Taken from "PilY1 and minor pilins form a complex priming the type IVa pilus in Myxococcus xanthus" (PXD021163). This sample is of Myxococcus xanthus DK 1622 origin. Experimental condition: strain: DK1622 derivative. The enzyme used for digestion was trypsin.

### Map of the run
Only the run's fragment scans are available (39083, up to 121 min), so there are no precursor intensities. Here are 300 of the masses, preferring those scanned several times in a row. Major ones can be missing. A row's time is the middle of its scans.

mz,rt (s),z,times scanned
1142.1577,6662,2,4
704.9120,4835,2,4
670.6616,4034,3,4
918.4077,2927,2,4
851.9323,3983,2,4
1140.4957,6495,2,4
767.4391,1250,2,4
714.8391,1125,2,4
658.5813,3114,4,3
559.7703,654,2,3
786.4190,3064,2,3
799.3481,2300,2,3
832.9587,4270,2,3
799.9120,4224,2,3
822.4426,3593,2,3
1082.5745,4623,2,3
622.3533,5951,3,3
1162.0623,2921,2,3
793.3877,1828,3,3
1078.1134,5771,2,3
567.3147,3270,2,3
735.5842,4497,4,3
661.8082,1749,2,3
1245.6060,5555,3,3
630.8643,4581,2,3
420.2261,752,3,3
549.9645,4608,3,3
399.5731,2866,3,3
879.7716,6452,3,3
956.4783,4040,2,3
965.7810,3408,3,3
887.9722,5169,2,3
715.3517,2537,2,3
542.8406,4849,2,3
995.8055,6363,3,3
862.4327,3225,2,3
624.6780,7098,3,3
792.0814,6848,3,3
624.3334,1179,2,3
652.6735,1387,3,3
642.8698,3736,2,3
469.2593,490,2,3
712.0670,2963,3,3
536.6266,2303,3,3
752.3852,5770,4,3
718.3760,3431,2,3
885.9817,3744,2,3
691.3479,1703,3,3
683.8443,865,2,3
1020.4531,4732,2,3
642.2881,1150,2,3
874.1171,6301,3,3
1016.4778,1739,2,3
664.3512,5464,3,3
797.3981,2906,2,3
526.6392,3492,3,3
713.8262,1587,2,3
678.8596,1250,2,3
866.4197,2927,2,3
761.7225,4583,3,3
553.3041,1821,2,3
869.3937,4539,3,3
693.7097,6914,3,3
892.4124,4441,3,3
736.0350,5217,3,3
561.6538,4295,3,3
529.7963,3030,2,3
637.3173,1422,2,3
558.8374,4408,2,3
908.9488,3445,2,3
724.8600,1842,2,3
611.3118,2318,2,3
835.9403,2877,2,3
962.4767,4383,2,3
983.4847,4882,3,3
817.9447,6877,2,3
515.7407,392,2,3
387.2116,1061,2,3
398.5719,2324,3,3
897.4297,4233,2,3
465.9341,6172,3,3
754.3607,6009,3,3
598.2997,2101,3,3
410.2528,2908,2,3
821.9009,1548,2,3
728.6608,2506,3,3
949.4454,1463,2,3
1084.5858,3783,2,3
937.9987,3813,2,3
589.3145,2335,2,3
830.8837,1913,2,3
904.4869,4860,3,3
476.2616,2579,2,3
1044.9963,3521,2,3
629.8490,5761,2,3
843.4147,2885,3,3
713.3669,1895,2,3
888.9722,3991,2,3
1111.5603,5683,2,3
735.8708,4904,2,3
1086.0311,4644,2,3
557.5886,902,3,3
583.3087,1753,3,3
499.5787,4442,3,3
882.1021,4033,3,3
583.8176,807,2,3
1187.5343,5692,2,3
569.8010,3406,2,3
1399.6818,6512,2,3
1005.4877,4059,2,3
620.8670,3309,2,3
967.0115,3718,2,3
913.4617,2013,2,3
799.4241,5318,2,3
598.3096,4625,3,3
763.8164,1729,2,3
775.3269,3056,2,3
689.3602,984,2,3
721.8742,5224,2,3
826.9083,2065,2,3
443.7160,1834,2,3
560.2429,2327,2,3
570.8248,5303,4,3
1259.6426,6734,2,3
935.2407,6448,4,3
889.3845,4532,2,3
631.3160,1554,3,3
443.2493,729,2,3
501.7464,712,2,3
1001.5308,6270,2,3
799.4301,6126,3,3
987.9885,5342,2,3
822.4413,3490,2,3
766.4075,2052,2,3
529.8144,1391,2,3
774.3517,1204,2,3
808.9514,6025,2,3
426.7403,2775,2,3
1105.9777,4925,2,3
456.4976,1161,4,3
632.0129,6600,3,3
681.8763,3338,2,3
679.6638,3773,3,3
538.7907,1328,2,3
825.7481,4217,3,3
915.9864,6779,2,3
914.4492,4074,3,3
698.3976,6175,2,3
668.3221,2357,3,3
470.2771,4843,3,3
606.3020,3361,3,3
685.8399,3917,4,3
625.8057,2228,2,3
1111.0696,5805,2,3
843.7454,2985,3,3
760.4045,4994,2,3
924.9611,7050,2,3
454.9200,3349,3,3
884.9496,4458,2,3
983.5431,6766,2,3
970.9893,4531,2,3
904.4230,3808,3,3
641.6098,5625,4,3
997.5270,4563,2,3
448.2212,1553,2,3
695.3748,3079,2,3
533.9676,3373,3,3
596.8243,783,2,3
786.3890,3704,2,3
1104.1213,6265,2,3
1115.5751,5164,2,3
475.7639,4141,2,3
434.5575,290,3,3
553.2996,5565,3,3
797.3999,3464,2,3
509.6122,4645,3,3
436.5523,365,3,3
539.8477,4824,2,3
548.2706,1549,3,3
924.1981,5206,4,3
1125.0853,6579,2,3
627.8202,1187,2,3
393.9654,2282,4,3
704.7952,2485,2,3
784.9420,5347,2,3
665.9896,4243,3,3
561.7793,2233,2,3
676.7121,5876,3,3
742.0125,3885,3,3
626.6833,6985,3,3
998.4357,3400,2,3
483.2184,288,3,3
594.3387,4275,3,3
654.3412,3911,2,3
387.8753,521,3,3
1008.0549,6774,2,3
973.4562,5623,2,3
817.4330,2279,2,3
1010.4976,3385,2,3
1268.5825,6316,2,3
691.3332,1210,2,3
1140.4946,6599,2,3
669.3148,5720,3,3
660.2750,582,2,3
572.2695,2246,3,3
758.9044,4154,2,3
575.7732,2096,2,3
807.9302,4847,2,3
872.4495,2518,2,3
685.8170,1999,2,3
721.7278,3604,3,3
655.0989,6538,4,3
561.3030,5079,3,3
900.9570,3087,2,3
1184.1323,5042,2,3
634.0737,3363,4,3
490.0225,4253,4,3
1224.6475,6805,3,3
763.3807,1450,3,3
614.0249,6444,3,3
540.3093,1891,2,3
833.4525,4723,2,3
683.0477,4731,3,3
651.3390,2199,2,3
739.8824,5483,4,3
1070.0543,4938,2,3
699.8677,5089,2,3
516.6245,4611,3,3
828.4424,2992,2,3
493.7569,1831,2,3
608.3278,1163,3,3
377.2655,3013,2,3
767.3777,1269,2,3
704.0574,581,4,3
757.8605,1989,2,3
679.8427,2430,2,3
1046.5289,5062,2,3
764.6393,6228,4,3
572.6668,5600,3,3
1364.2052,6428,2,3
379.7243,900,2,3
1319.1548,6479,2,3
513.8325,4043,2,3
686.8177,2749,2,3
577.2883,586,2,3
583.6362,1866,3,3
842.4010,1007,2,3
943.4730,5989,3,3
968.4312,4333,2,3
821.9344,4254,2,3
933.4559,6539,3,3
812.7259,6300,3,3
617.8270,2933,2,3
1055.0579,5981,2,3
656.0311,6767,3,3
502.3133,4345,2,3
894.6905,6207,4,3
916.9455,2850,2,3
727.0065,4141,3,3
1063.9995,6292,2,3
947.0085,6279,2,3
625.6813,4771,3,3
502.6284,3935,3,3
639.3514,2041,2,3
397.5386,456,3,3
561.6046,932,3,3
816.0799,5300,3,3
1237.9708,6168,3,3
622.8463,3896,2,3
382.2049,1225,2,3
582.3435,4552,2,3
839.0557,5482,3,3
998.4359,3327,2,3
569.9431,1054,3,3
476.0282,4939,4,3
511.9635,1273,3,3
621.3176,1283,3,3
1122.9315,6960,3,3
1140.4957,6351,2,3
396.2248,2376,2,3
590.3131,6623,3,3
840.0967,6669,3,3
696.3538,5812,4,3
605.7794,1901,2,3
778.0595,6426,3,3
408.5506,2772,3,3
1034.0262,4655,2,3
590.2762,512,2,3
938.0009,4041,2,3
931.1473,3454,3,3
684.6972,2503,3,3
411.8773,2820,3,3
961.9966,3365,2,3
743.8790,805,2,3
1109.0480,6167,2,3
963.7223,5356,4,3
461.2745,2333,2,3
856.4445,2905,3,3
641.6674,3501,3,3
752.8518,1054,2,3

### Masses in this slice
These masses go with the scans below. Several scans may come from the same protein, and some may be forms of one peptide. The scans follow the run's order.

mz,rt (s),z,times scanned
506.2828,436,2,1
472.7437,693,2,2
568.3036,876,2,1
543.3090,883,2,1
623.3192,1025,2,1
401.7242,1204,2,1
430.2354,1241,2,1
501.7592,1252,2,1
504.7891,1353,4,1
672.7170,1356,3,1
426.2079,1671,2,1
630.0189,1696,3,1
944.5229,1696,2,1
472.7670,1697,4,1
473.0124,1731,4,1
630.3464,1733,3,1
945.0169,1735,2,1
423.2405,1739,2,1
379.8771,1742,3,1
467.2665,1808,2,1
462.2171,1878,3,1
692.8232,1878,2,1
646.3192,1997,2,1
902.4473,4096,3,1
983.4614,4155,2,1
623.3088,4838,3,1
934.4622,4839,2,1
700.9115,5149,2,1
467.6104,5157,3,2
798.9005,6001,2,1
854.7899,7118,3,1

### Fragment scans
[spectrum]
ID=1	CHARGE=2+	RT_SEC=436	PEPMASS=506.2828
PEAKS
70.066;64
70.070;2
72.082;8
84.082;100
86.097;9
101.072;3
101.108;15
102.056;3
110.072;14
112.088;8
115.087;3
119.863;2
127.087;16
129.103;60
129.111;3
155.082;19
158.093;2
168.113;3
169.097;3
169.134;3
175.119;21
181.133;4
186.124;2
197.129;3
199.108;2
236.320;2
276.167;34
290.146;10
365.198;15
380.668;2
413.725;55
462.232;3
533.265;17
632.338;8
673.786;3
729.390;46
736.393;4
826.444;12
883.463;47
Proposed sequence: KGPPVAGETR (very high)
Protein: Dipeptidyl-peptidase (MXAN_2498, Q1D9F6)
Ions assigned:
y1: 175.119
y2: 276.167
y4: 462.232
y5: 533.265
y6: 632.338
y7: 729.390
y7(2+): 365.198
y8: 826.444
y8(2+): 413.725
y9: 883.463
b2: 186.124
b8: 736.393
y1-17: 158.093
b2-18: 168.113
b2-17: 169.097
a1: 101.108
int(GP-28): 127.087
int(GP): 155.082
int(PV-28): 169.134
int(PV): 197.129
imm(P): 70.066
imm(V): 72.082
imm(K-17): 84.082
imm(E): 102.056
imm(R-17): 112.088

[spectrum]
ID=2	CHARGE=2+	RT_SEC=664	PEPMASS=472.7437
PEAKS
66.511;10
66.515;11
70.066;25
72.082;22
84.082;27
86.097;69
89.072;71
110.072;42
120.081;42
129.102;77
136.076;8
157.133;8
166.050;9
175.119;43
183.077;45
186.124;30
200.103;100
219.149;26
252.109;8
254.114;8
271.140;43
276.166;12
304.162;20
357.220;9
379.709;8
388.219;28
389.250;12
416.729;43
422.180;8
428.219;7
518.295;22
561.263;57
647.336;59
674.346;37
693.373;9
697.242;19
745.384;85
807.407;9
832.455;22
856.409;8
Proposed sequence: AQALGAEER (very high)
Protein: Dipeptidyl-peptidase (MXAN_2498, Q1D9F6)
Ions assigned:
y1: 175.119
y2: 304.162
y5: 561.263
y6: 674.346
y7: 745.384
b2: 200.103
b3: 271.140
y8-17: 856.409
y8-18(2+): 428.219
b2-17: 183.077
b3-17: 254.114
imm(L/I): 86.097
Further peaks fit a co-eluting peptide: LGKEEITR (2+, m/z 473.27): y2 276.166, y3 389.250, y4 518.295, y5 647.336, y7 832.455

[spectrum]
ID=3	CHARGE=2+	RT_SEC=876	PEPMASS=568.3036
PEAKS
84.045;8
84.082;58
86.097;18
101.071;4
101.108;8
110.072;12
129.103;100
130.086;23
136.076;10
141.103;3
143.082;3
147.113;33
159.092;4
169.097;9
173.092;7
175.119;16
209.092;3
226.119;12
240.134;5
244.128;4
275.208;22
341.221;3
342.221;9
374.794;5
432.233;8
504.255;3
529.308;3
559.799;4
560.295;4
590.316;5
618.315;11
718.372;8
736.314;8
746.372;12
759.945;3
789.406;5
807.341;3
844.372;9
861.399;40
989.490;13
Proposed sequence: RFGAWQDKK (very high)
Protein: Dipeptidyl-peptidase (MXAN_2498, Q1D9F6)
Ions assigned:
y1: 147.113
y2: 275.208
b4: 432.233
b5: 618.315
b6: 746.372
b7: 861.399
b8: 989.490
y1-18: 129.103
y1-17: 130.086
b7-17: 844.372
a5: 590.316
a6: 718.372
imm(Q-17): 84.045
imm(K-17): 84.082
imm(Q): 101.071
imm(K): 101.108
imm(W): 159.092

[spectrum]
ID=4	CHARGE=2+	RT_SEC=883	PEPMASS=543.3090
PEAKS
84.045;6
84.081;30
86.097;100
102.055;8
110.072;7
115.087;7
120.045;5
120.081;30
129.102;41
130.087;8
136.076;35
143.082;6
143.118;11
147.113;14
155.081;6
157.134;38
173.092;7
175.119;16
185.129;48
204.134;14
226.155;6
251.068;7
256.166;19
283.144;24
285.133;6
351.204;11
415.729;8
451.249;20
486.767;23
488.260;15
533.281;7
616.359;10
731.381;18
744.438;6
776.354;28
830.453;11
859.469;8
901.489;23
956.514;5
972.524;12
Proposed sequence: IAAVDKHFGK (very high)
Protein: Dipeptidyl-peptidase (MXAN_2498, Q1D9F6)
Ions assigned:
y1: 147.113
y2: 204.134
y3: 351.204
y4: 488.260
y5: 616.359
y6: 731.381
y7: 830.453
y7(2+): 415.729
y8: 901.489
y8(2+): 451.249
y9: 972.524
y9(2+): 486.767
b2: 185.129
b3: 256.166
y1-18: 129.102
y1-17: 130.087
a2: 157.134
int(AA-28): 115.087
int(AA): 143.082
int(HF): 285.133
imm(K-17): 84.081
imm(L/I): 86.097
imm(H): 110.072
imm(F): 120.081

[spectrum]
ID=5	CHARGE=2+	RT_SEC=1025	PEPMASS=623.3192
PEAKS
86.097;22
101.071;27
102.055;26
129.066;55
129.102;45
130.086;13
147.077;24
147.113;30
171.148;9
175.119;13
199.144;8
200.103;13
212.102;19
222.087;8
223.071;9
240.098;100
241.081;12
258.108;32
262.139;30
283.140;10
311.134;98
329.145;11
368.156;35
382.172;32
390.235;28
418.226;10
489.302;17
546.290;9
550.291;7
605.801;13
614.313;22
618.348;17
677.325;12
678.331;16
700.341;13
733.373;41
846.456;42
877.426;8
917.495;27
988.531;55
Proposed sequence: EQAALDEVKDK (very high)
Protein: Dipeptidyl-peptidase (MXAN_2498, Q1D9F6)
Ions assigned:
y1: 147.113
y2: 262.139
y3: 390.235
y4: 489.302
y5: 618.348
y6: 733.373
y7: 846.456
y8: 917.495
y9: 988.531
b2: 258.108
b3: 329.145
y1-18: 129.102
y1-17: 130.086
y10-17(2+): 550.291
b2-18: 240.098
b2-17: 241.081
b3-18: 311.134
b4-18: 382.172
a1: 102.055
prec-18(2+): 614.313
int(QA): 200.103
imm(L/I): 86.097
imm(Q): 101.071

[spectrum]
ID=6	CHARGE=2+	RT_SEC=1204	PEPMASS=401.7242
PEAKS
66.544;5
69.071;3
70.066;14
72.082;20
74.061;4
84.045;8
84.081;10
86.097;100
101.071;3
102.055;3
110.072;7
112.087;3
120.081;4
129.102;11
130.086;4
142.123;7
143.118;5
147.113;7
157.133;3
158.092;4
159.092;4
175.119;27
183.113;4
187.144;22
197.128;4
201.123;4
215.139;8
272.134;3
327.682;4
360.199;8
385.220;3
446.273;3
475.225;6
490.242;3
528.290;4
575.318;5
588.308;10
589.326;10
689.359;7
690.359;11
Proposed sequence: ITLDANR (very high)
Protein: Receptor family ligand-binding protein (MXAN_1151, Q1DD62)
Ions assigned:
y1: 175.119
y3: 360.199
y4: 475.225
y5: 588.308
y6: 689.359
b2: 215.139
y1-17: 158.092
y2-17: 272.134
b2-18: 197.128
a2: 187.144
imm(T): 74.061
imm(L/I): 86.097
imm(R-17): 112.087

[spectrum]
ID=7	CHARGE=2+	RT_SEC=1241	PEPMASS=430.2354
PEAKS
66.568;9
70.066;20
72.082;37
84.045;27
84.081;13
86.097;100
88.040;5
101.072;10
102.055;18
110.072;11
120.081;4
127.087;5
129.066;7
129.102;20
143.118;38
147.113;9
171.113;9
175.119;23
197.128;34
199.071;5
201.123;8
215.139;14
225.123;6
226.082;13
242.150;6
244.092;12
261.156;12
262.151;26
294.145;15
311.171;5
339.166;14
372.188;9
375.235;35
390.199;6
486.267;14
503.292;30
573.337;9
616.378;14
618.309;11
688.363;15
Proposed sequence: ENLQLSR (very high)
Protein: Receptor family ligand-binding protein (MXAN_1151, Q1DD62)
Ions assigned:
y1: 175.119
y2: 262.151
y3: 375.235
y4: 503.292
y5: 616.378
b2: 244.092
y4-17: 486.267
b2-18: 226.082
b3-18: 339.166
a1: 102.055
int(LS): 201.123
int(LQ): 242.150
imm(E-18): 84.045
imm(L/I): 86.097
imm(Q): 101.072

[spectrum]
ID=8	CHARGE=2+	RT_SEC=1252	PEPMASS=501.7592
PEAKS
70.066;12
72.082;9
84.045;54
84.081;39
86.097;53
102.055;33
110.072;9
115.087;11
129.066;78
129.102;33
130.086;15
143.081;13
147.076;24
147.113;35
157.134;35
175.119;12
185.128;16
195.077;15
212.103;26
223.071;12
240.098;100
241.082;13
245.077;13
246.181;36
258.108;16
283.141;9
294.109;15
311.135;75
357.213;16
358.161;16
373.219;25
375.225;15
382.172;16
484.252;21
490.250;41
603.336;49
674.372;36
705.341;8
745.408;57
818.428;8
Relative to scan 5, the neutral mass is about 243.12 Da lighter. Shared peaks include that scan's b2 and y1. Shifted by that mass: that scan's y4 to 246.181 (y2 here), y5 to 375.225 (y3 here), y6 to 490.250 (y4 here), y7 to 603.336 (y5 here), y8 to 674.372 (y6 here).
Proposed sequence: EQAALDEVK (very high)
Protein: Dipeptidyl-peptidase (MXAN_2498, Q1D9F6)
Ions assigned:
y1: 147.113
y2: 246.181
y3: 375.225
y4: 490.250
y5: 603.336
y6: 674.372
y7: 745.408
b2: 258.108
y1-18: 129.102
y1-17: 130.086
y3-18: 357.213
b2-18: 240.098
b2-17: 241.082
b3-18: 311.135
b4-18: 382.172
a1: 102.055
int(AA-28): 115.087
int(AA): 143.081
int(AL-28): 157.134
int(AL): 185.128
int(DE): 245.077
int(LDE): 358.161
imm(V): 72.082
imm(E-18): 84.045
imm(K-17): 84.081
imm(L/I): 86.097

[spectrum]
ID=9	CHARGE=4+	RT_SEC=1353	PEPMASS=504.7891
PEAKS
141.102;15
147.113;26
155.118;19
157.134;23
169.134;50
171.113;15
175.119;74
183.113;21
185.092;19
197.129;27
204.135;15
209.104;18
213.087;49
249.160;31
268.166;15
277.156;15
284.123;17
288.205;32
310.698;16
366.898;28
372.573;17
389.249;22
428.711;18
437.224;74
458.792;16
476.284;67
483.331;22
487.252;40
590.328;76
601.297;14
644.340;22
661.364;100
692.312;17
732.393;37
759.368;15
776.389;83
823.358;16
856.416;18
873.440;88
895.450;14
Proposed sequence: KAVLAHAGKPVAPDANSTLR (very high)
Protein: Dipeptidyl-peptidase (MXAN_2498, Q1D9F6)
Ions assigned:
y1: 175.119
y2: 288.205
y3: 389.249
y4: 476.284
y5: 590.328
y6: 661.364
y7: 776.389
y8: 873.440
y8(2+): 437.224
b5: 483.331
b6(2+): 310.698
y6-17: 644.340
y7-17: 759.368
y8-17: 856.416
y8-17(2+): 428.711
b2-17: 183.113
b3-18(2+): 141.102
int(PV-28): 169.134
int(AV): 171.113
int(PD-28): 185.092
int(PV): 197.129
int(AH): 209.104
int(PD): 213.087
int(PVA): 268.166
int(APD): 284.123

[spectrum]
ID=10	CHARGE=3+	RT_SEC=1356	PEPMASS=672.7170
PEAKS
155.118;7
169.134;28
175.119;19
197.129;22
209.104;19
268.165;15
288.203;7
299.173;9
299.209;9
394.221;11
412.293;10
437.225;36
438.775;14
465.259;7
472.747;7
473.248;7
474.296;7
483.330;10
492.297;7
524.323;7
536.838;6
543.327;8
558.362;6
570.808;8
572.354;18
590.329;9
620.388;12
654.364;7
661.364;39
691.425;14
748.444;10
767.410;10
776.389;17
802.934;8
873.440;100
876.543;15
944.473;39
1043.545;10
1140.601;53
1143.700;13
Same neutral mass as scan 9, in a different charge state and at about the same time. The peaks in common include scan 9's b5, y1, y2, y5, y6, y7, y8 and y8(2+).
Proposed sequence: KAVLAHAGKPVAPDANSTLR (very high)
Protein: Dipeptidyl-peptidase (MXAN_2498, Q1D9F6)
Ions assigned:
y1: 175.119
y2: 288.203
y5: 590.329
y6: 661.364
y7: 776.389
y8: 873.440
y8(2+): 437.225
y9: 944.473
y9(2+): 472.747
y10: 1043.545
y11: 1140.601
y11(2+): 570.808
y15(2+): 767.410
y16(2+): 802.934
b3: 299.209
b4: 412.293
b5: 483.330
b6: 620.388
b7: 691.425
b8: 748.444
b9: 876.543
b9(2+): 438.775
b11(2+): 536.838
b12: 1143.700
b12(2+): 572.354
y13-18(2+): 654.364
int(PV-28): 169.134
int(PV): 197.129
int(AH): 209.104
int(PVA): 268.165
int(HAGK): 394.221
y9(2+) 13C: 473.248

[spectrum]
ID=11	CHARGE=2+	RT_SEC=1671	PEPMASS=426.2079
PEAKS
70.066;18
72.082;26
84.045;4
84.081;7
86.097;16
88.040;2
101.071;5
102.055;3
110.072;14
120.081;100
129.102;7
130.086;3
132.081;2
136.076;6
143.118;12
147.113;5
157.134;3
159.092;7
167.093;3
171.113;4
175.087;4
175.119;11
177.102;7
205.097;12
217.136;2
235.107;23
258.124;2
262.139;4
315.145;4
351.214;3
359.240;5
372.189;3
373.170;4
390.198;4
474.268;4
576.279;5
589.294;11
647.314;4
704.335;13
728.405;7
Proposed sequence: FGAWQDK (very high)
Protein: Dipeptidyl-peptidase (MXAN_2498, Q1D9F6)
Ions assigned:
y1: 147.113
y2: 262.139
y3: 390.198
y4: 576.279
y5: 647.314
y6: 704.335
b2: 205.097
y1-18: 129.102
y1-17: 130.086
y3-18: 372.189
y3-17: 373.170
b3-18: 258.124
a2: 177.102
int(WQ): 315.145
imm(Q-17): 84.045
imm(K-17): 84.081
imm(D): 88.040
imm(Q): 101.071
imm(F): 120.081
imm(W): 159.092

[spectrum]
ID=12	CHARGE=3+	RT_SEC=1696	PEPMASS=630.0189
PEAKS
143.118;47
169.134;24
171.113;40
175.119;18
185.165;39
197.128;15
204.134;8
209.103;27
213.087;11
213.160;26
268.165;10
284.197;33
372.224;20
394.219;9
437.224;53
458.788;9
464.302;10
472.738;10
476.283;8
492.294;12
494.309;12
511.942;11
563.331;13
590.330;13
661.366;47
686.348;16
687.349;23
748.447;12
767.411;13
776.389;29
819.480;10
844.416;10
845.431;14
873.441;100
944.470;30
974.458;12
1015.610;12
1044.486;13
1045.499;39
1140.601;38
Against scan 9, the neutral mass is about 128.09 Da lighter. Recurring here: scan 9's y1, y4, y5, y6, y7, y8 and y8(2+).
Proposed sequence: AVLAHAGKPVAPDANSTLR (very high)
Protein: Dipeptidyl-peptidase (MXAN_2498, Q1D9F6)
Ions assigned:
y1: 175.119
y4: 476.283
y5: 590.330
y6: 661.366
y7: 776.389
y8: 873.441
y8(2+): 437.224
y9: 944.470
y9(2+): 472.738
y11: 1140.601
y15(2+): 767.411
b2: 171.113
b3: 284.197
b5: 492.294
b6: 563.331
b8: 748.447
b11: 1015.610
y3-17: 372.224
a2: 143.118
int(PV-28): 169.134
int(VL-28): 185.165
int(PV): 197.128
int(AH): 209.103
int(PD): 213.087
int(VL): 213.160
int(PVA): 268.165
int(HAGK): 394.219

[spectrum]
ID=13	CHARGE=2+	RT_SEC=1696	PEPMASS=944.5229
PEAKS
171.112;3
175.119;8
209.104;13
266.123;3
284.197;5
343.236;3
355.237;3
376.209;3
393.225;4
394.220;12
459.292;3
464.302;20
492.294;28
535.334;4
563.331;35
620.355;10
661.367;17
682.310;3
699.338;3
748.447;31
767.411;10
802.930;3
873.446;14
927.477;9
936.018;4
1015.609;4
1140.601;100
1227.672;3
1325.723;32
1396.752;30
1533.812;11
The same neutral mass as scan 12, at another charge and at about the same time. The peaks in common include scan 12's b6, b8, b11, y1, y6, y8, y11 and y15(2+).
Proposed sequence: AVLAHAGKPVAPDANSTLR (very high)
Protein: Dipeptidyl-peptidase (MXAN_2498, Q1D9F6)
Ions assigned:
y1: 175.119
y6: 661.367
y8: 873.446
y11: 1140.601
y13: 1325.723
y14: 1396.752
y15: 1533.812
y15(2+): 767.411
y16(2+): 802.930
b2: 171.112
b3: 284.197
b4: 355.237
b5: 492.294
b6: 563.331
b7: 620.355
b8: 748.447
b11: 1015.609
b13: 1227.672
a5: 464.302
a6: 535.334
prec-17(2+): 936.018
int(AH): 209.104
int(HAG): 266.123
int(LAHA): 393.225
int(HAGK): 394.220

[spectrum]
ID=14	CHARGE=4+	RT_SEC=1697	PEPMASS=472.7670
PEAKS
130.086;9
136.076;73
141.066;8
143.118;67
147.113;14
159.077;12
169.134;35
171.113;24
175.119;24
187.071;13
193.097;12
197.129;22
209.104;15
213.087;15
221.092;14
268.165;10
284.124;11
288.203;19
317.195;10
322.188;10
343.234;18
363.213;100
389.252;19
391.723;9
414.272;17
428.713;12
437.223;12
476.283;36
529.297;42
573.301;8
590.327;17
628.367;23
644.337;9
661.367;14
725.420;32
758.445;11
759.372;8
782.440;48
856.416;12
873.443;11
Same neutral mass as scan 12, in a different charge state and at about the same time. Shared peaks include scan 12's b2, y1, y4, y5, y6, y8 and y8(2+).
Proposed sequence: AVLAHAGKPVAPDANSTLR (high)
Protein: Dipeptidyl-peptidase (MXAN_2498, Q1D9F6)
Ions assigned:
y1: 175.119
y2: 288.203
y3: 389.252
y4: 476.283
y5: 590.327
y6: 661.367
y8: 873.443
y8(2+): 437.223
b2: 171.113
y5-17: 573.301
y6-17: 644.337
y8-17: 856.416
y8-17(2+): 428.713
a2: 143.118
int(PVA): 268.165
int(APD): 284.124
int(LAH): 322.188

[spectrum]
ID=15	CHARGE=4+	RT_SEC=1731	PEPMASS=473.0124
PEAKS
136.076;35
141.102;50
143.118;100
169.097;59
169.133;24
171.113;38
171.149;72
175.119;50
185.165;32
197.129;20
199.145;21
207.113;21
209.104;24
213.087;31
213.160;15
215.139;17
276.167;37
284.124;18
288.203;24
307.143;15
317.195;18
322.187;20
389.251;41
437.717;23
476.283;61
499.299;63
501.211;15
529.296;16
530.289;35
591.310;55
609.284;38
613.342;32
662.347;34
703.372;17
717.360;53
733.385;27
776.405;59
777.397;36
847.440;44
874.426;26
Compared with scan 14, the neutral mass is about 0.98 Da heavier. Shared peaks include scan 14's b2, y1, y2, y3 and y4. Shifted by that mass, divided by the ion's charge: that scan's y5 to 591.310, y6 to 662.347, y8 to 874.426, y8(2+) to 437.717.
Proposed sequence: AVLAHAGKPVAPDAN[+0.9840]STLR (high)
Protein: Dipeptidyl-peptidase (MXAN_2498, Q1D9F6)
Ions assigned:
y1: 175.119
y2: 288.203
y3: 389.251
y4: 476.283
y5: 591.310
y6: 662.347
y8: 874.426
y8(2+): 437.717
b2: 171.113
b11-18(2+): 499.299
a2: 143.118
int(APD): 284.124
int(LAH): 322.187

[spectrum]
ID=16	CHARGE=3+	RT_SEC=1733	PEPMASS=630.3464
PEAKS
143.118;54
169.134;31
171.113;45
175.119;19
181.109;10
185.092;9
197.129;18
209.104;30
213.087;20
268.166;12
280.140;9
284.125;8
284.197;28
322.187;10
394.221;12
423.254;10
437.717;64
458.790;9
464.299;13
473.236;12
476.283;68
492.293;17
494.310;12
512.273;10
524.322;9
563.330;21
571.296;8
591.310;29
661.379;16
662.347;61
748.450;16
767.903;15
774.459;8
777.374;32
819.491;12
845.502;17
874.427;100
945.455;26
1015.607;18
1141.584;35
Same neutral mass as scan 15, at another charge and at about the same time. Recurring here: scan 15's b2, y1, y4, y5, y6, y8 and y8(2+).
Proposed sequence: AVLAHAGKPVAPDAN[+0.9840]STLR (very high)
Protein: Dipeptidyl-peptidase (MXAN_2498, Q1D9F6)
Ions assigned:
y1: 175.119
y4: 476.283
y5: 591.310
y6: 662.347
y7: 777.374
y8: 874.427
y8(2+): 437.717
y9(2+): 473.236
y11: 1141.584
y11(2+): 571.296
y15(2+): 767.903
b2: 171.113
b3: 284.197
b5: 492.293
b6: 563.330
b8: 748.450
b9: 845.502
b9(2+): 423.254
b11: 1015.607
a2: 143.118
a5: 464.299
int(PV-28): 169.134
int(AH-28): 181.109
int(PD-28): 185.092
int(PV): 197.129
int(AH): 209.104
int(PD): 213.087
int(PVA): 268.166
int(AHA): 280.140
int(APD): 284.125
int(LAH): 322.187
int(HAGK): 394.221

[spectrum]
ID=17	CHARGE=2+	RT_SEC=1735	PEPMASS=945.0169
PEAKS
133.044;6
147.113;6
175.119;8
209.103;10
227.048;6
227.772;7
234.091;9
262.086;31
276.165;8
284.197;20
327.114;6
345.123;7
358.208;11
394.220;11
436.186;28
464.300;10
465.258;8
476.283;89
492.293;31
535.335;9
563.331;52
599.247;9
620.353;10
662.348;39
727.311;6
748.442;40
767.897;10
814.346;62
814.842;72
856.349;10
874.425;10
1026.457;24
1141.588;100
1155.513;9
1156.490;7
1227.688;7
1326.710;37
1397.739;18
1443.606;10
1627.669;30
The same neutral mass as scan 15, at another charge and at about the same time. Shared peaks include scan 15's y1, y4, y6 and y8.
Proposed sequence: AVLAHAGKPVAPDAN[+0.9840]STLR (very high)
Protein: Dipeptidyl-peptidase (MXAN_2498, Q1D9F6)
Ions assigned:
y1: 175.119
y4: 476.283
y6: 662.348
y8: 874.425
y11: 1141.588
y13: 1326.710
y14: 1397.739
y15(2+): 767.897
b3: 284.197
b5: 492.293
b6: 563.331
b7: 620.353
b8: 748.442
b13: 1227.688
a5: 464.300
a6: 535.335
int(AH): 209.103
int(HAGK): 394.220

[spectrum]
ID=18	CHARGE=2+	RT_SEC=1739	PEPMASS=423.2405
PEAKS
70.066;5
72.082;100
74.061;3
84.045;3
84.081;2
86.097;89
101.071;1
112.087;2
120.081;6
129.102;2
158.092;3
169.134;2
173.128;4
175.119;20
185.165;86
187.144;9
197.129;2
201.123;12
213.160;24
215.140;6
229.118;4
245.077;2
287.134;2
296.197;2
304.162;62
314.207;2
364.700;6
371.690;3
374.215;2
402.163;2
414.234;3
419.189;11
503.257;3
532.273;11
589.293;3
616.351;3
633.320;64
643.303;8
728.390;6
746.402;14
Proposed sequence: VLTLDER (very high)
Protein: Dipeptidyl-peptidase (MXAN_2498, Q1D9F6)
Ions assigned:
y1: 175.119
y2: 304.162
y3: 419.189
y4: 532.273
y5: 633.320
y6: 746.402
b2: 213.160
b3: 314.207
y1-17: 158.092
y2-17: 287.134
y3-17: 402.163
y6-18: 728.390
y6-18(2+): 364.700
b3-18: 296.197
a2: 185.165
prec-18(2+): 414.234
int(LT-28): 187.144
int(LT-18): 197.129
int(LD-28): 201.123
int(LT): 215.140
int(LD): 229.118
int(DE): 245.077
imm(V): 72.082
imm(T): 74.061
imm(E-18): 84.045
imm(L/I): 86.097
imm(R-17): 112.087

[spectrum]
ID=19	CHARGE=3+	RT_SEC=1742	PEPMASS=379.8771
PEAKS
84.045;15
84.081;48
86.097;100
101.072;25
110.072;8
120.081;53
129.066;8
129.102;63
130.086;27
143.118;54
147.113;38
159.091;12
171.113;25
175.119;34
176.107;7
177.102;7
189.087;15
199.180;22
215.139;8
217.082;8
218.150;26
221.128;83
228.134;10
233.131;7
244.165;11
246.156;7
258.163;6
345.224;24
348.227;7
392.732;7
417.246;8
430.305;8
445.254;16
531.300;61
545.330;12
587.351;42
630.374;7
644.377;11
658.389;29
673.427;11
Proposed sequence: TFSEKDVLAK (very high)
Protein: Dipeptidyl-peptidase (MXAN_2498, Q1D9F6)
Ions assigned:
y1: 147.113
y2: 218.150
y4: 430.305
y5: 545.330
y6: 673.427
y8(2+): 445.254
y1-18: 129.102
y1-17: 130.086
y7-18(2+): 392.732
a2: 221.128
imm(E-18): 84.045
imm(K-17): 84.081
imm(L/I): 86.097
imm(F): 120.081

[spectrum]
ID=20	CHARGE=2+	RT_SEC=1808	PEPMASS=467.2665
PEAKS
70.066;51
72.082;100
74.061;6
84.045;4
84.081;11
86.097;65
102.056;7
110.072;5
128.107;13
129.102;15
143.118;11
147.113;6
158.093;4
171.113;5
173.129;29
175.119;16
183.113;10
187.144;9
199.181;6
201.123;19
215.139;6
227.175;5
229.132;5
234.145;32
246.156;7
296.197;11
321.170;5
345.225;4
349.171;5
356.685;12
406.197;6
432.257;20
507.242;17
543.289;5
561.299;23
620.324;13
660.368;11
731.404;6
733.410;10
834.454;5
Proposed sequence: VTIDAMKR (low)
Protein: Receptor family ligand-binding protein (MXAN_1151, Q1DD62), if the peptide is right
Ions assigned:
y1: 175.119
y5: 620.324
y6: 733.410
y7: 834.454
b2: 201.123
y1-17: 158.093
b2-18: 183.113
b3-18: 296.197
a2: 173.129
int(TI-28): 187.144
int(TI): 215.139
imm(V): 72.082
imm(T): 74.061
imm(K-17): 84.081
imm(L/I): 86.097

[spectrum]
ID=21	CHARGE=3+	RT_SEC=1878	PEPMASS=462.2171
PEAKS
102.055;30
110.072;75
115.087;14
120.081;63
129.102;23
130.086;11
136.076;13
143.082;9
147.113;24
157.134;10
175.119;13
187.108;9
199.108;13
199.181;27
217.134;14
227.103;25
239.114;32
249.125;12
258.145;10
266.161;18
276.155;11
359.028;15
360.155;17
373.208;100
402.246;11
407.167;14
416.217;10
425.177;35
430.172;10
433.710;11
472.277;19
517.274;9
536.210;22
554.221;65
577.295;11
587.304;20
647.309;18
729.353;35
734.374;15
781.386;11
Proposed sequence: HTGEEPFDVPEK (very high)
Protein: Dipeptidyl-peptidase (MXAN_2498, Q1D9F6)
Ions assigned:
y1: 147.113
y2: 276.155
y3: 373.208
y3(2+): 187.108
y4: 472.277
y5: 587.304
y6: 734.374
y7(2+): 416.217
b2: 239.114
b4: 425.177
b5: 554.221
y1-18: 129.102
y1-17: 130.086
y2-18: 258.145
b4-18: 407.167
b5-18: 536.210
int(EP-28): 199.108
int(EP): 227.103
int(PFD): 360.155
imm(E): 102.055
imm(H): 110.072
imm(F): 120.081

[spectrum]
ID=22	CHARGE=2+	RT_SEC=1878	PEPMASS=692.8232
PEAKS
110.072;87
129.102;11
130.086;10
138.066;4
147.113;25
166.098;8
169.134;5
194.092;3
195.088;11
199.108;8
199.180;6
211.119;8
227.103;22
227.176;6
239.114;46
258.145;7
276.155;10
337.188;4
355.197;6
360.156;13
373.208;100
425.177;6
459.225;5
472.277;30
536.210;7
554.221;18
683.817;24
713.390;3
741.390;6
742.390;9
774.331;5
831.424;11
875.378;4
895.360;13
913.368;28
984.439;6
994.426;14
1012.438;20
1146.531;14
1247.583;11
Same neutral mass as scan 21, in a different charge state and at about the same time. Shared peaks include scan 21's b2, b4, b5, y1, y2, y3 and y4.
Proposed sequence: HTGEEPFDVPEK (very high)
Protein: Dipeptidyl-peptidase (MXAN_2498, Q1D9F6)
Ions assigned:
y1: 147.113
y2: 276.155
y3: 373.208
y4: 472.277
y7: 831.424
y10: 1146.531
y11: 1247.583
b2: 239.114
b4: 425.177
b5: 554.221
b8: 913.368
b9: 1012.438
y1-18: 129.102
y1-17: 130.086
y2-18: 258.145
y3-18: 355.197
b5-18: 536.210
b8-18: 895.360
b9-18: 994.426
a2: 211.119
a9: 984.439
prec-18(2+): 683.817
int(EP-28): 199.108
int(EP): 227.103
int(PFD): 360.156
int(PFDV): 459.225
imm(H): 110.072

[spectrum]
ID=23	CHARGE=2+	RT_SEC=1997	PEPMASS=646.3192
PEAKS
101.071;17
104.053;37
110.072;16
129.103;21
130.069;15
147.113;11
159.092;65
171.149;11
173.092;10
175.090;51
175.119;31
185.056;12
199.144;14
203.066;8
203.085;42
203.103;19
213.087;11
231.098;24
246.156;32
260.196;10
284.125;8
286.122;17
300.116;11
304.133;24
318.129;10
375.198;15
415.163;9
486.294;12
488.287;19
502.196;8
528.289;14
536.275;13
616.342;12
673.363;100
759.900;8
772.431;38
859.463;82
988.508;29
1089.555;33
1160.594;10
Proposed sequence: MATESVGQLEAR (very high)
Protein: Dipeptidyl-peptidase (MXAN_2498, Q1D9F6)
Ions assigned:
y1: 175.119
y2: 246.156
y3: 375.198
y4: 488.287
y5: 616.342
y6: 673.363
y7: 772.431
y8: 859.463
y9: 988.508
y10: 1089.555
y11: 1160.594
b2: 203.085
b3: 304.133
y10-18(2+): 536.275
b3-18: 286.122
b4-18: 415.163
b5-18: 502.196
a2: 175.090
int(AT): 173.092
int(TE-28): 203.103
int(TE-18): 213.087
int(TE): 231.098
int(TES): 318.129
imm(Q): 101.071
imm(M): 104.053

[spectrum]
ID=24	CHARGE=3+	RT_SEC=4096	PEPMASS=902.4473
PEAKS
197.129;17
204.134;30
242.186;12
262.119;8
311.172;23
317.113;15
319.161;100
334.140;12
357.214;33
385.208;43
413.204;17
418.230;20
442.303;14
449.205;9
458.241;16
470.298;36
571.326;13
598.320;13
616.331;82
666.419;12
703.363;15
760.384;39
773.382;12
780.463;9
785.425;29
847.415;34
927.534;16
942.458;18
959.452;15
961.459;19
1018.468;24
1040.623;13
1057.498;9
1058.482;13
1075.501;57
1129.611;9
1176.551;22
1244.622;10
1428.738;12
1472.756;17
Proposed sequence: LKDIPVNFLSDADTTGGNSGSPTVN[+0.9840]GK (very high)
Protein: Dipeptidyl-peptidase (MXAN_2498, Q1D9F6)
Ions assigned:
y2: 204.134
y3: 319.161
y4: 418.230
y6: 616.331
y7: 703.363
y8: 760.384
y9: 847.415
y10: 961.459
y12: 1075.501
y13: 1176.551
b2: 242.186
b3: 357.214
b4: 470.298
b6: 666.419
b7: 780.463
b8: 927.534
b9: 1040.623
b13: 1428.738
y6-18: 598.320
y12-18: 1057.498
y12-17: 1058.482
a4: 442.303
int(PV): 197.129
int(NF): 262.119
int(PVN): 311.172
int(SPTV): 385.208
int(PTVN[+0.9840]): 413.204
int(PVNF): 458.241
int(PVNFL): 571.326

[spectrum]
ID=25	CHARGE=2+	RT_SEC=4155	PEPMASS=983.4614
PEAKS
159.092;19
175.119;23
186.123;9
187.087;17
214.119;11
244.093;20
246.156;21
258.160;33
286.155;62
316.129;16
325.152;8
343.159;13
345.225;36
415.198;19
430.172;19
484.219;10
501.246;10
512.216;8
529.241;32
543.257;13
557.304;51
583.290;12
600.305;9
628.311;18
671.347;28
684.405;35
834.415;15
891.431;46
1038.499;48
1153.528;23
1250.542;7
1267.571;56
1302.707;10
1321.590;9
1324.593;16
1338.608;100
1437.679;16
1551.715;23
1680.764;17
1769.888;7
Proposed sequence: VWENVANDFGYNPDVAR (very high)
Protein: Dipeptidyl-peptidase (MXAN_2498, Q1D9F6)
Ions assigned:
y1: 175.119
y2: 246.156
y3: 345.225
y5: 557.304
y6: 671.347
y7: 834.415
y8: 891.431
y9: 1038.499
y10: 1153.528
y11: 1267.571
y12: 1338.608
y13: 1437.679
y14: 1551.715
y15: 1680.764
b2: 286.155
b3: 415.198
b4: 529.241
b5: 628.311
y11-17: 1250.542
y12-17: 1321.590
b4-17: 512.216
a2: 258.160
a4: 501.246
int(NV-28): 186.123
int(NV): 214.119
int(EN): 244.093
int(WE): 316.129
int(ENV-18): 325.152
int(ENV): 343.159
int(WEN): 430.172
imm(W): 159.092

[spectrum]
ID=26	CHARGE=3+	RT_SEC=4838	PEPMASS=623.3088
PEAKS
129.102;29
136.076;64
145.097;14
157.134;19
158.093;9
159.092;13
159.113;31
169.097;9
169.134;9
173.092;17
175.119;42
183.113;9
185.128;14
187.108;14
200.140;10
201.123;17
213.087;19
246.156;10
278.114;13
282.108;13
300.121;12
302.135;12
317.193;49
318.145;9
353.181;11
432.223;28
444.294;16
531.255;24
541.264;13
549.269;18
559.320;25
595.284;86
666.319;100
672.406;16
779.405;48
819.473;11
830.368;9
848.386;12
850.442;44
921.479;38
Proposed sequence: ATYGGVPDSVAALAYDAAR (very high)
Protein: Receptor family ligand-binding protein (MXAN_1151, Q1DD62)
Ions assigned:
y1: 175.119
y2: 246.156
y3: 317.193
y4: 432.223
y5: 595.284
y6: 666.319
y7: 779.405
y8: 850.442
y9: 921.479
b2: 173.092
b6: 549.269
b9: 848.386
y1-17: 158.093
b3-18: 318.145
b6-18: 531.255
b9-18: 830.368
a2: 145.097
int(AL-28): 157.134
int(AL): 185.128
int(PD): 213.087
int(YGG): 278.114
int(PDS-18): 282.108
int(PDS): 300.121
int(PDSVAA): 541.264
imm(Y): 136.076
Further peaks fit a co-eluting peptide: SVDISESSNEFLDVVAR (3+, m/z 622.97): b2 187.108, b3 302.135, y4 444.294, y5 559.320, y6 672.406, y7 819.473

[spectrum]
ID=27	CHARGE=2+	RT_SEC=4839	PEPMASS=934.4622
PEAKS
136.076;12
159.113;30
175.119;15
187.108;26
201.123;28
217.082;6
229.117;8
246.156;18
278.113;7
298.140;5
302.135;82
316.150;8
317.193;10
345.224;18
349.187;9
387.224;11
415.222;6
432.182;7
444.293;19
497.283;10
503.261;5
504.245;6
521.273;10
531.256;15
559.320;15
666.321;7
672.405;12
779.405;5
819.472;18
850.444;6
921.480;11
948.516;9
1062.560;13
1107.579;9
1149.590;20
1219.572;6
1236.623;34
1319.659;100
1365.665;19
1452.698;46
Same neutral mass as scan 26, in a different charge state and at about the same time. Shared peaks include that scan's y1, y2, y3, y6, y7, y8 and y9.
Proposed sequence: ATYGGVPDSVAALAYDAAR (very high)
Protein: Receptor family ligand-binding protein (MXAN_1151, Q1DD62)
Ions assigned:
y1: 175.119
y2: 246.156
y3: 317.193
y6: 666.321
y7: 779.405
y8: 850.444
y9: 921.480
y11: 1107.579
y13: 1319.659
b6-18: 531.256
int(YGG): 278.113
imm(Y): 136.076
Further peaks fit a co-eluting peptide: SVDISESSNEFLDVVAR (2+, m/z 933.96): b2 187.108, b3 302.135, y3 345.224, b4 415.222, y4 444.293, y5 559.320, y6 672.405, y7 819.472, y8 948.516, y9 1062.560, y10 1149.590, y11 1236.623, y12 1365.665, y13 1452.698

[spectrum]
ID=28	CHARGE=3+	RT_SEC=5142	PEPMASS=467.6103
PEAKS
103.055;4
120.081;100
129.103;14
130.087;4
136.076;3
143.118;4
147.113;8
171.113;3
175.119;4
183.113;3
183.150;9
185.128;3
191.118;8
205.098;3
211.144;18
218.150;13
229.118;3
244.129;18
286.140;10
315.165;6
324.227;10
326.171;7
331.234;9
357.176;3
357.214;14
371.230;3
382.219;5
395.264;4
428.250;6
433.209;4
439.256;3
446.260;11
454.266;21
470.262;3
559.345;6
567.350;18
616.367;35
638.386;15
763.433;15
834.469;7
Proposed sequence: KDPLLAFGLDLAK (very high)
Protein: Dipeptidyl-peptidase (MXAN_2498, Q1D9F6)
Ions assigned:
y1: 147.113
y2: 218.150
y3: 331.234
y4: 446.260
y5: 559.345
y6: 616.367
y7: 763.433
y7(2+): 382.219
y8: 834.469
b2: 244.129
b4: 454.266
b5: 567.350
b6: 638.386
y1-18: 129.103
y1-17: 130.087
y4-18: 428.250
int(GL-28): 143.118
int(GL): 171.113
int(PL-28): 183.150
int(LA): 185.128
int(FG): 205.098
int(PL): 211.144
int(LD): 229.118
int(GLD): 286.140
int(PLL): 324.227
int(DPL): 326.171
int(PLLA): 395.264
int(FGLD): 433.209
int(DPLL): 439.256
imm(F): 120.081

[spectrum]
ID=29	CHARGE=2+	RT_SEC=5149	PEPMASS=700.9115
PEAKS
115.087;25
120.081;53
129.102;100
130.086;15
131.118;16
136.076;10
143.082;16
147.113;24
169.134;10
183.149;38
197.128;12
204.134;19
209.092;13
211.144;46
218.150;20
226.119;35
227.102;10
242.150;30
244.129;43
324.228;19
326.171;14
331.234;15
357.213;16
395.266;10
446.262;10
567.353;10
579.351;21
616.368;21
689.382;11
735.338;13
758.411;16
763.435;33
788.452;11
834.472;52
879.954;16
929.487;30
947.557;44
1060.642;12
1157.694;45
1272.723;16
Same neutral mass as scan 28, in a different charge state and at about the same time. The peaks in common include scan 28's b5, y1, y2, y3, y4, y6, y7 and y8.
Proposed sequence: KDPLLAFGLDLAK (very high)
Protein: Dipeptidyl-peptidase (MXAN_2498, Q1D9F6)
Ions assigned:
y1: 147.113
y2: 218.150
y3: 331.234
y4: 446.262
y6: 616.368
y7: 763.435
y8: 834.472
y9: 947.557
y10: 1060.642
y11: 1157.694
y11(2+): 579.351
y12: 1272.723
b2: 244.129
b5: 567.353
y1-18: 129.102
y1-17: 130.086
b2-18: 226.119
b2-17: 227.102
int(PL-28): 183.149
int(PL): 211.144
int(PLL): 324.228
int(DPL): 326.171
int(PLLA): 395.266
imm(F): 120.081

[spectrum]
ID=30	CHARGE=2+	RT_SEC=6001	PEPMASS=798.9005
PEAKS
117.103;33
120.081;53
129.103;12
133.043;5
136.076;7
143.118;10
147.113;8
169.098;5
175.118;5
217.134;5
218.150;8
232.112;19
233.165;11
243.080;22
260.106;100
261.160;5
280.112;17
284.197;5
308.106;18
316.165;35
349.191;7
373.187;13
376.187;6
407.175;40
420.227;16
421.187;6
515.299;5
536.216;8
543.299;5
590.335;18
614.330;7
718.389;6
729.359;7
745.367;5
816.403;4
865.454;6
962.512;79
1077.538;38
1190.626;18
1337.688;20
Proposed sequence: VC[+57.0215]FIDPFQGLAMAK (very high)
Protein: Receptor family ligand-binding protein (MXAN_1151, Q1DD62)
Ions assigned:
y1: 147.113
y2: 218.150
y3: 349.191
y4: 420.227
y6: 590.335
y7: 718.389
y8: 865.454
y9: 962.512
y10: 1077.538
y11: 1190.626
y12: 1337.688
b2: 260.106
b3: 407.175
y1-18: 129.103
a2: 232.112
int(FI-28): 233.165
int(FI): 261.160
int(C[+57.0215]F-28): 280.112
int(C[+57.0215]F): 308.106
int(PFQ): 373.187
int(FID): 376.187
int(C[+57.0215]FID): 536.216
int(PFQGLA): 614.330
imm(F): 120.081
imm(C(cam)): 133.043

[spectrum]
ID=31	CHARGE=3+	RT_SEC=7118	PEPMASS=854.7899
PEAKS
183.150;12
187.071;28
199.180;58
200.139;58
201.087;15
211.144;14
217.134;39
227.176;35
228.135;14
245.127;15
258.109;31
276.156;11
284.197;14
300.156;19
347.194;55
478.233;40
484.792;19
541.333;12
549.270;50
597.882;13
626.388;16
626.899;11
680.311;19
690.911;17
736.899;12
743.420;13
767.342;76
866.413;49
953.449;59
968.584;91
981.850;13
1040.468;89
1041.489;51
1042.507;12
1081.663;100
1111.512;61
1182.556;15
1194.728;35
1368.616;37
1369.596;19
Proposed sequence: LITQDKVVAILGEAASSVSMAMAEK (very high)
Protein: Receptor family ligand-binding protein (MXAN_1151, Q1DD62)
Ions assigned:
y2: 276.156
y3: 347.194
y4: 478.233
y5: 549.270
y6: 680.311
y7: 767.342
y8: 866.413
y9: 953.449
y10: 1040.468
y11: 1111.512
y12: 1182.556
y14: 1368.616
b2: 227.176
b9: 968.584
b9(2+): 484.792
b10: 1081.663
b10(2+): 541.333
b11(2+): 597.882
b12(2+): 626.388
b13(2+): 690.911
a2: 199.180
int(GE): 187.071
int(EA): 201.087
int(GEA): 258.109
int(VAI): 284.197
int(LGE): 300.156

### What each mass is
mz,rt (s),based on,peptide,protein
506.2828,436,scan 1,KGPPVAGETR,Dipeptidyl-peptidase (Q1D9F6)
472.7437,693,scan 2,AQALGAEER,Dipeptidyl-peptidase (Q1D9F6)
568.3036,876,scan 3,RFGAWQDKK,Dipeptidyl-peptidase (Q1D9F6)
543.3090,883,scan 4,IAAVDKHFGK,Dipeptidyl-peptidase (Q1D9F6)
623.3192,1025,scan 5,EQAALDEVKDK,Dipeptidyl-peptidase (Q1D9F6)
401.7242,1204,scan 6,ITLDANR,Receptor family ligand-binding protein (Q1DD62)
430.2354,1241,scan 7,ENLQLSR,Receptor family ligand-binding protein (Q1DD62)
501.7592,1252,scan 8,EQAALDEVK,Dipeptidyl-peptidase (Q1D9F6)
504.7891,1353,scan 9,KAVLAHAGKPVAPDANSTLR,Dipeptidyl-peptidase (Q1D9F6)
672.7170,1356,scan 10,KAVLAHAGKPVAPDANSTLR,Dipeptidyl-peptidase (Q1D9F6)
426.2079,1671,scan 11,FGAWQDK,Dipeptidyl-peptidase (Q1D9F6)
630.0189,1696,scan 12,AVLAHAGKPVAPDANSTLR,Dipeptidyl-peptidase (Q1D9F6)
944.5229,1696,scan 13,AVLAHAGKPVAPDANSTLR,Dipeptidyl-peptidase (Q1D9F6)
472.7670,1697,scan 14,AVLAHAGKPVAPDANSTLR,Dipeptidyl-peptidase (Q1D9F6)
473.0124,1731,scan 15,AVLAHAGKPVAPDAN[+0.9840]STLR,Dipeptidyl-peptidase (Q1D9F6)
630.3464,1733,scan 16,AVLAHAGKPVAPDAN[+0.9840]STLR,Dipeptidyl-peptidase (Q1D9F6)
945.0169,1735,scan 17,AVLAHAGKPVAPDAN[+0.9840]STLR,Dipeptidyl-peptidase (Q1D9F6)
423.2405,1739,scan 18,VLTLDER,Dipeptidyl-peptidase (Q1D9F6)
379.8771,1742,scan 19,TFSEKDVLAK,Dipeptidyl-peptidase (Q1D9F6)
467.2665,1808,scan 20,VTIDAMKR (uncertain),"Receptor family ligand-binding protein (Q1DD62), if the peptide is right"
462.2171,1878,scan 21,HTGEEPFDVPEK,Dipeptidyl-peptidase (Q1D9F6)
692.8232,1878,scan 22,HTGEEPFDVPEK,Dipeptidyl-peptidase (Q1D9F6)
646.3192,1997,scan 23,MATESVGQLEAR,Dipeptidyl-peptidase (Q1D9F6)
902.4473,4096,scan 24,LKDIPVNFLSDADTTGGNSGSPTVN[+0.9840]GK,Dipeptidyl-peptidase (Q1D9F6)
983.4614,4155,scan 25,VWENVANDFGYNPDVAR,Dipeptidyl-peptidase (Q1D9F6)
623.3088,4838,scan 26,ATYGGVPDSVAALAYDAAR,Receptor family ligand-binding protein (Q1DD62)
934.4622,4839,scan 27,ATYGGVPDSVAALAYDAAR,Receptor family ligand-binding protein (Q1DD62)
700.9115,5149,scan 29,KDPLLAFGLDLAK,Dipeptidyl-peptidase (Q1D9F6)
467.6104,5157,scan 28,KDPLLAFGLDLAK,Dipeptidyl-peptidase (Q1D9F6)
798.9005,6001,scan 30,VC[+57.0215]FIDPFQGLAMAK,Receptor family ligand-binding protein (Q1DD62)
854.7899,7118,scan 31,LITQDKVVAILGEAASSVSMAMAEK,Receptor family ligand-binding protein (Q1DD62)

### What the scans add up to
- Scans 1, 2, 3, 4, 5, 8, 9, 10, 11, 12, 13, 14, 15, 16, 17, 18, 19, 21, 22, 23, 24, 25, 28 and 29: 16 peptides of Dipeptidyl-peptidase (MXAN_2498, Q1D9F6). These scans cover residues 459-487, 497-503, 506-541, 555-574, 604-615, 624-659, 670-686 and 716-725 of its 725 residues.
- Scans 6, 7, 26, 27, 30 and 31: 5 peptides of Receptor family ligand-binding protein (MXAN_1151, Q1DD62). These scans cover residues 68-92, 120-133, 137-143, 272-290 and 324-330 of its 354 residues. Scan 20 may belong here too.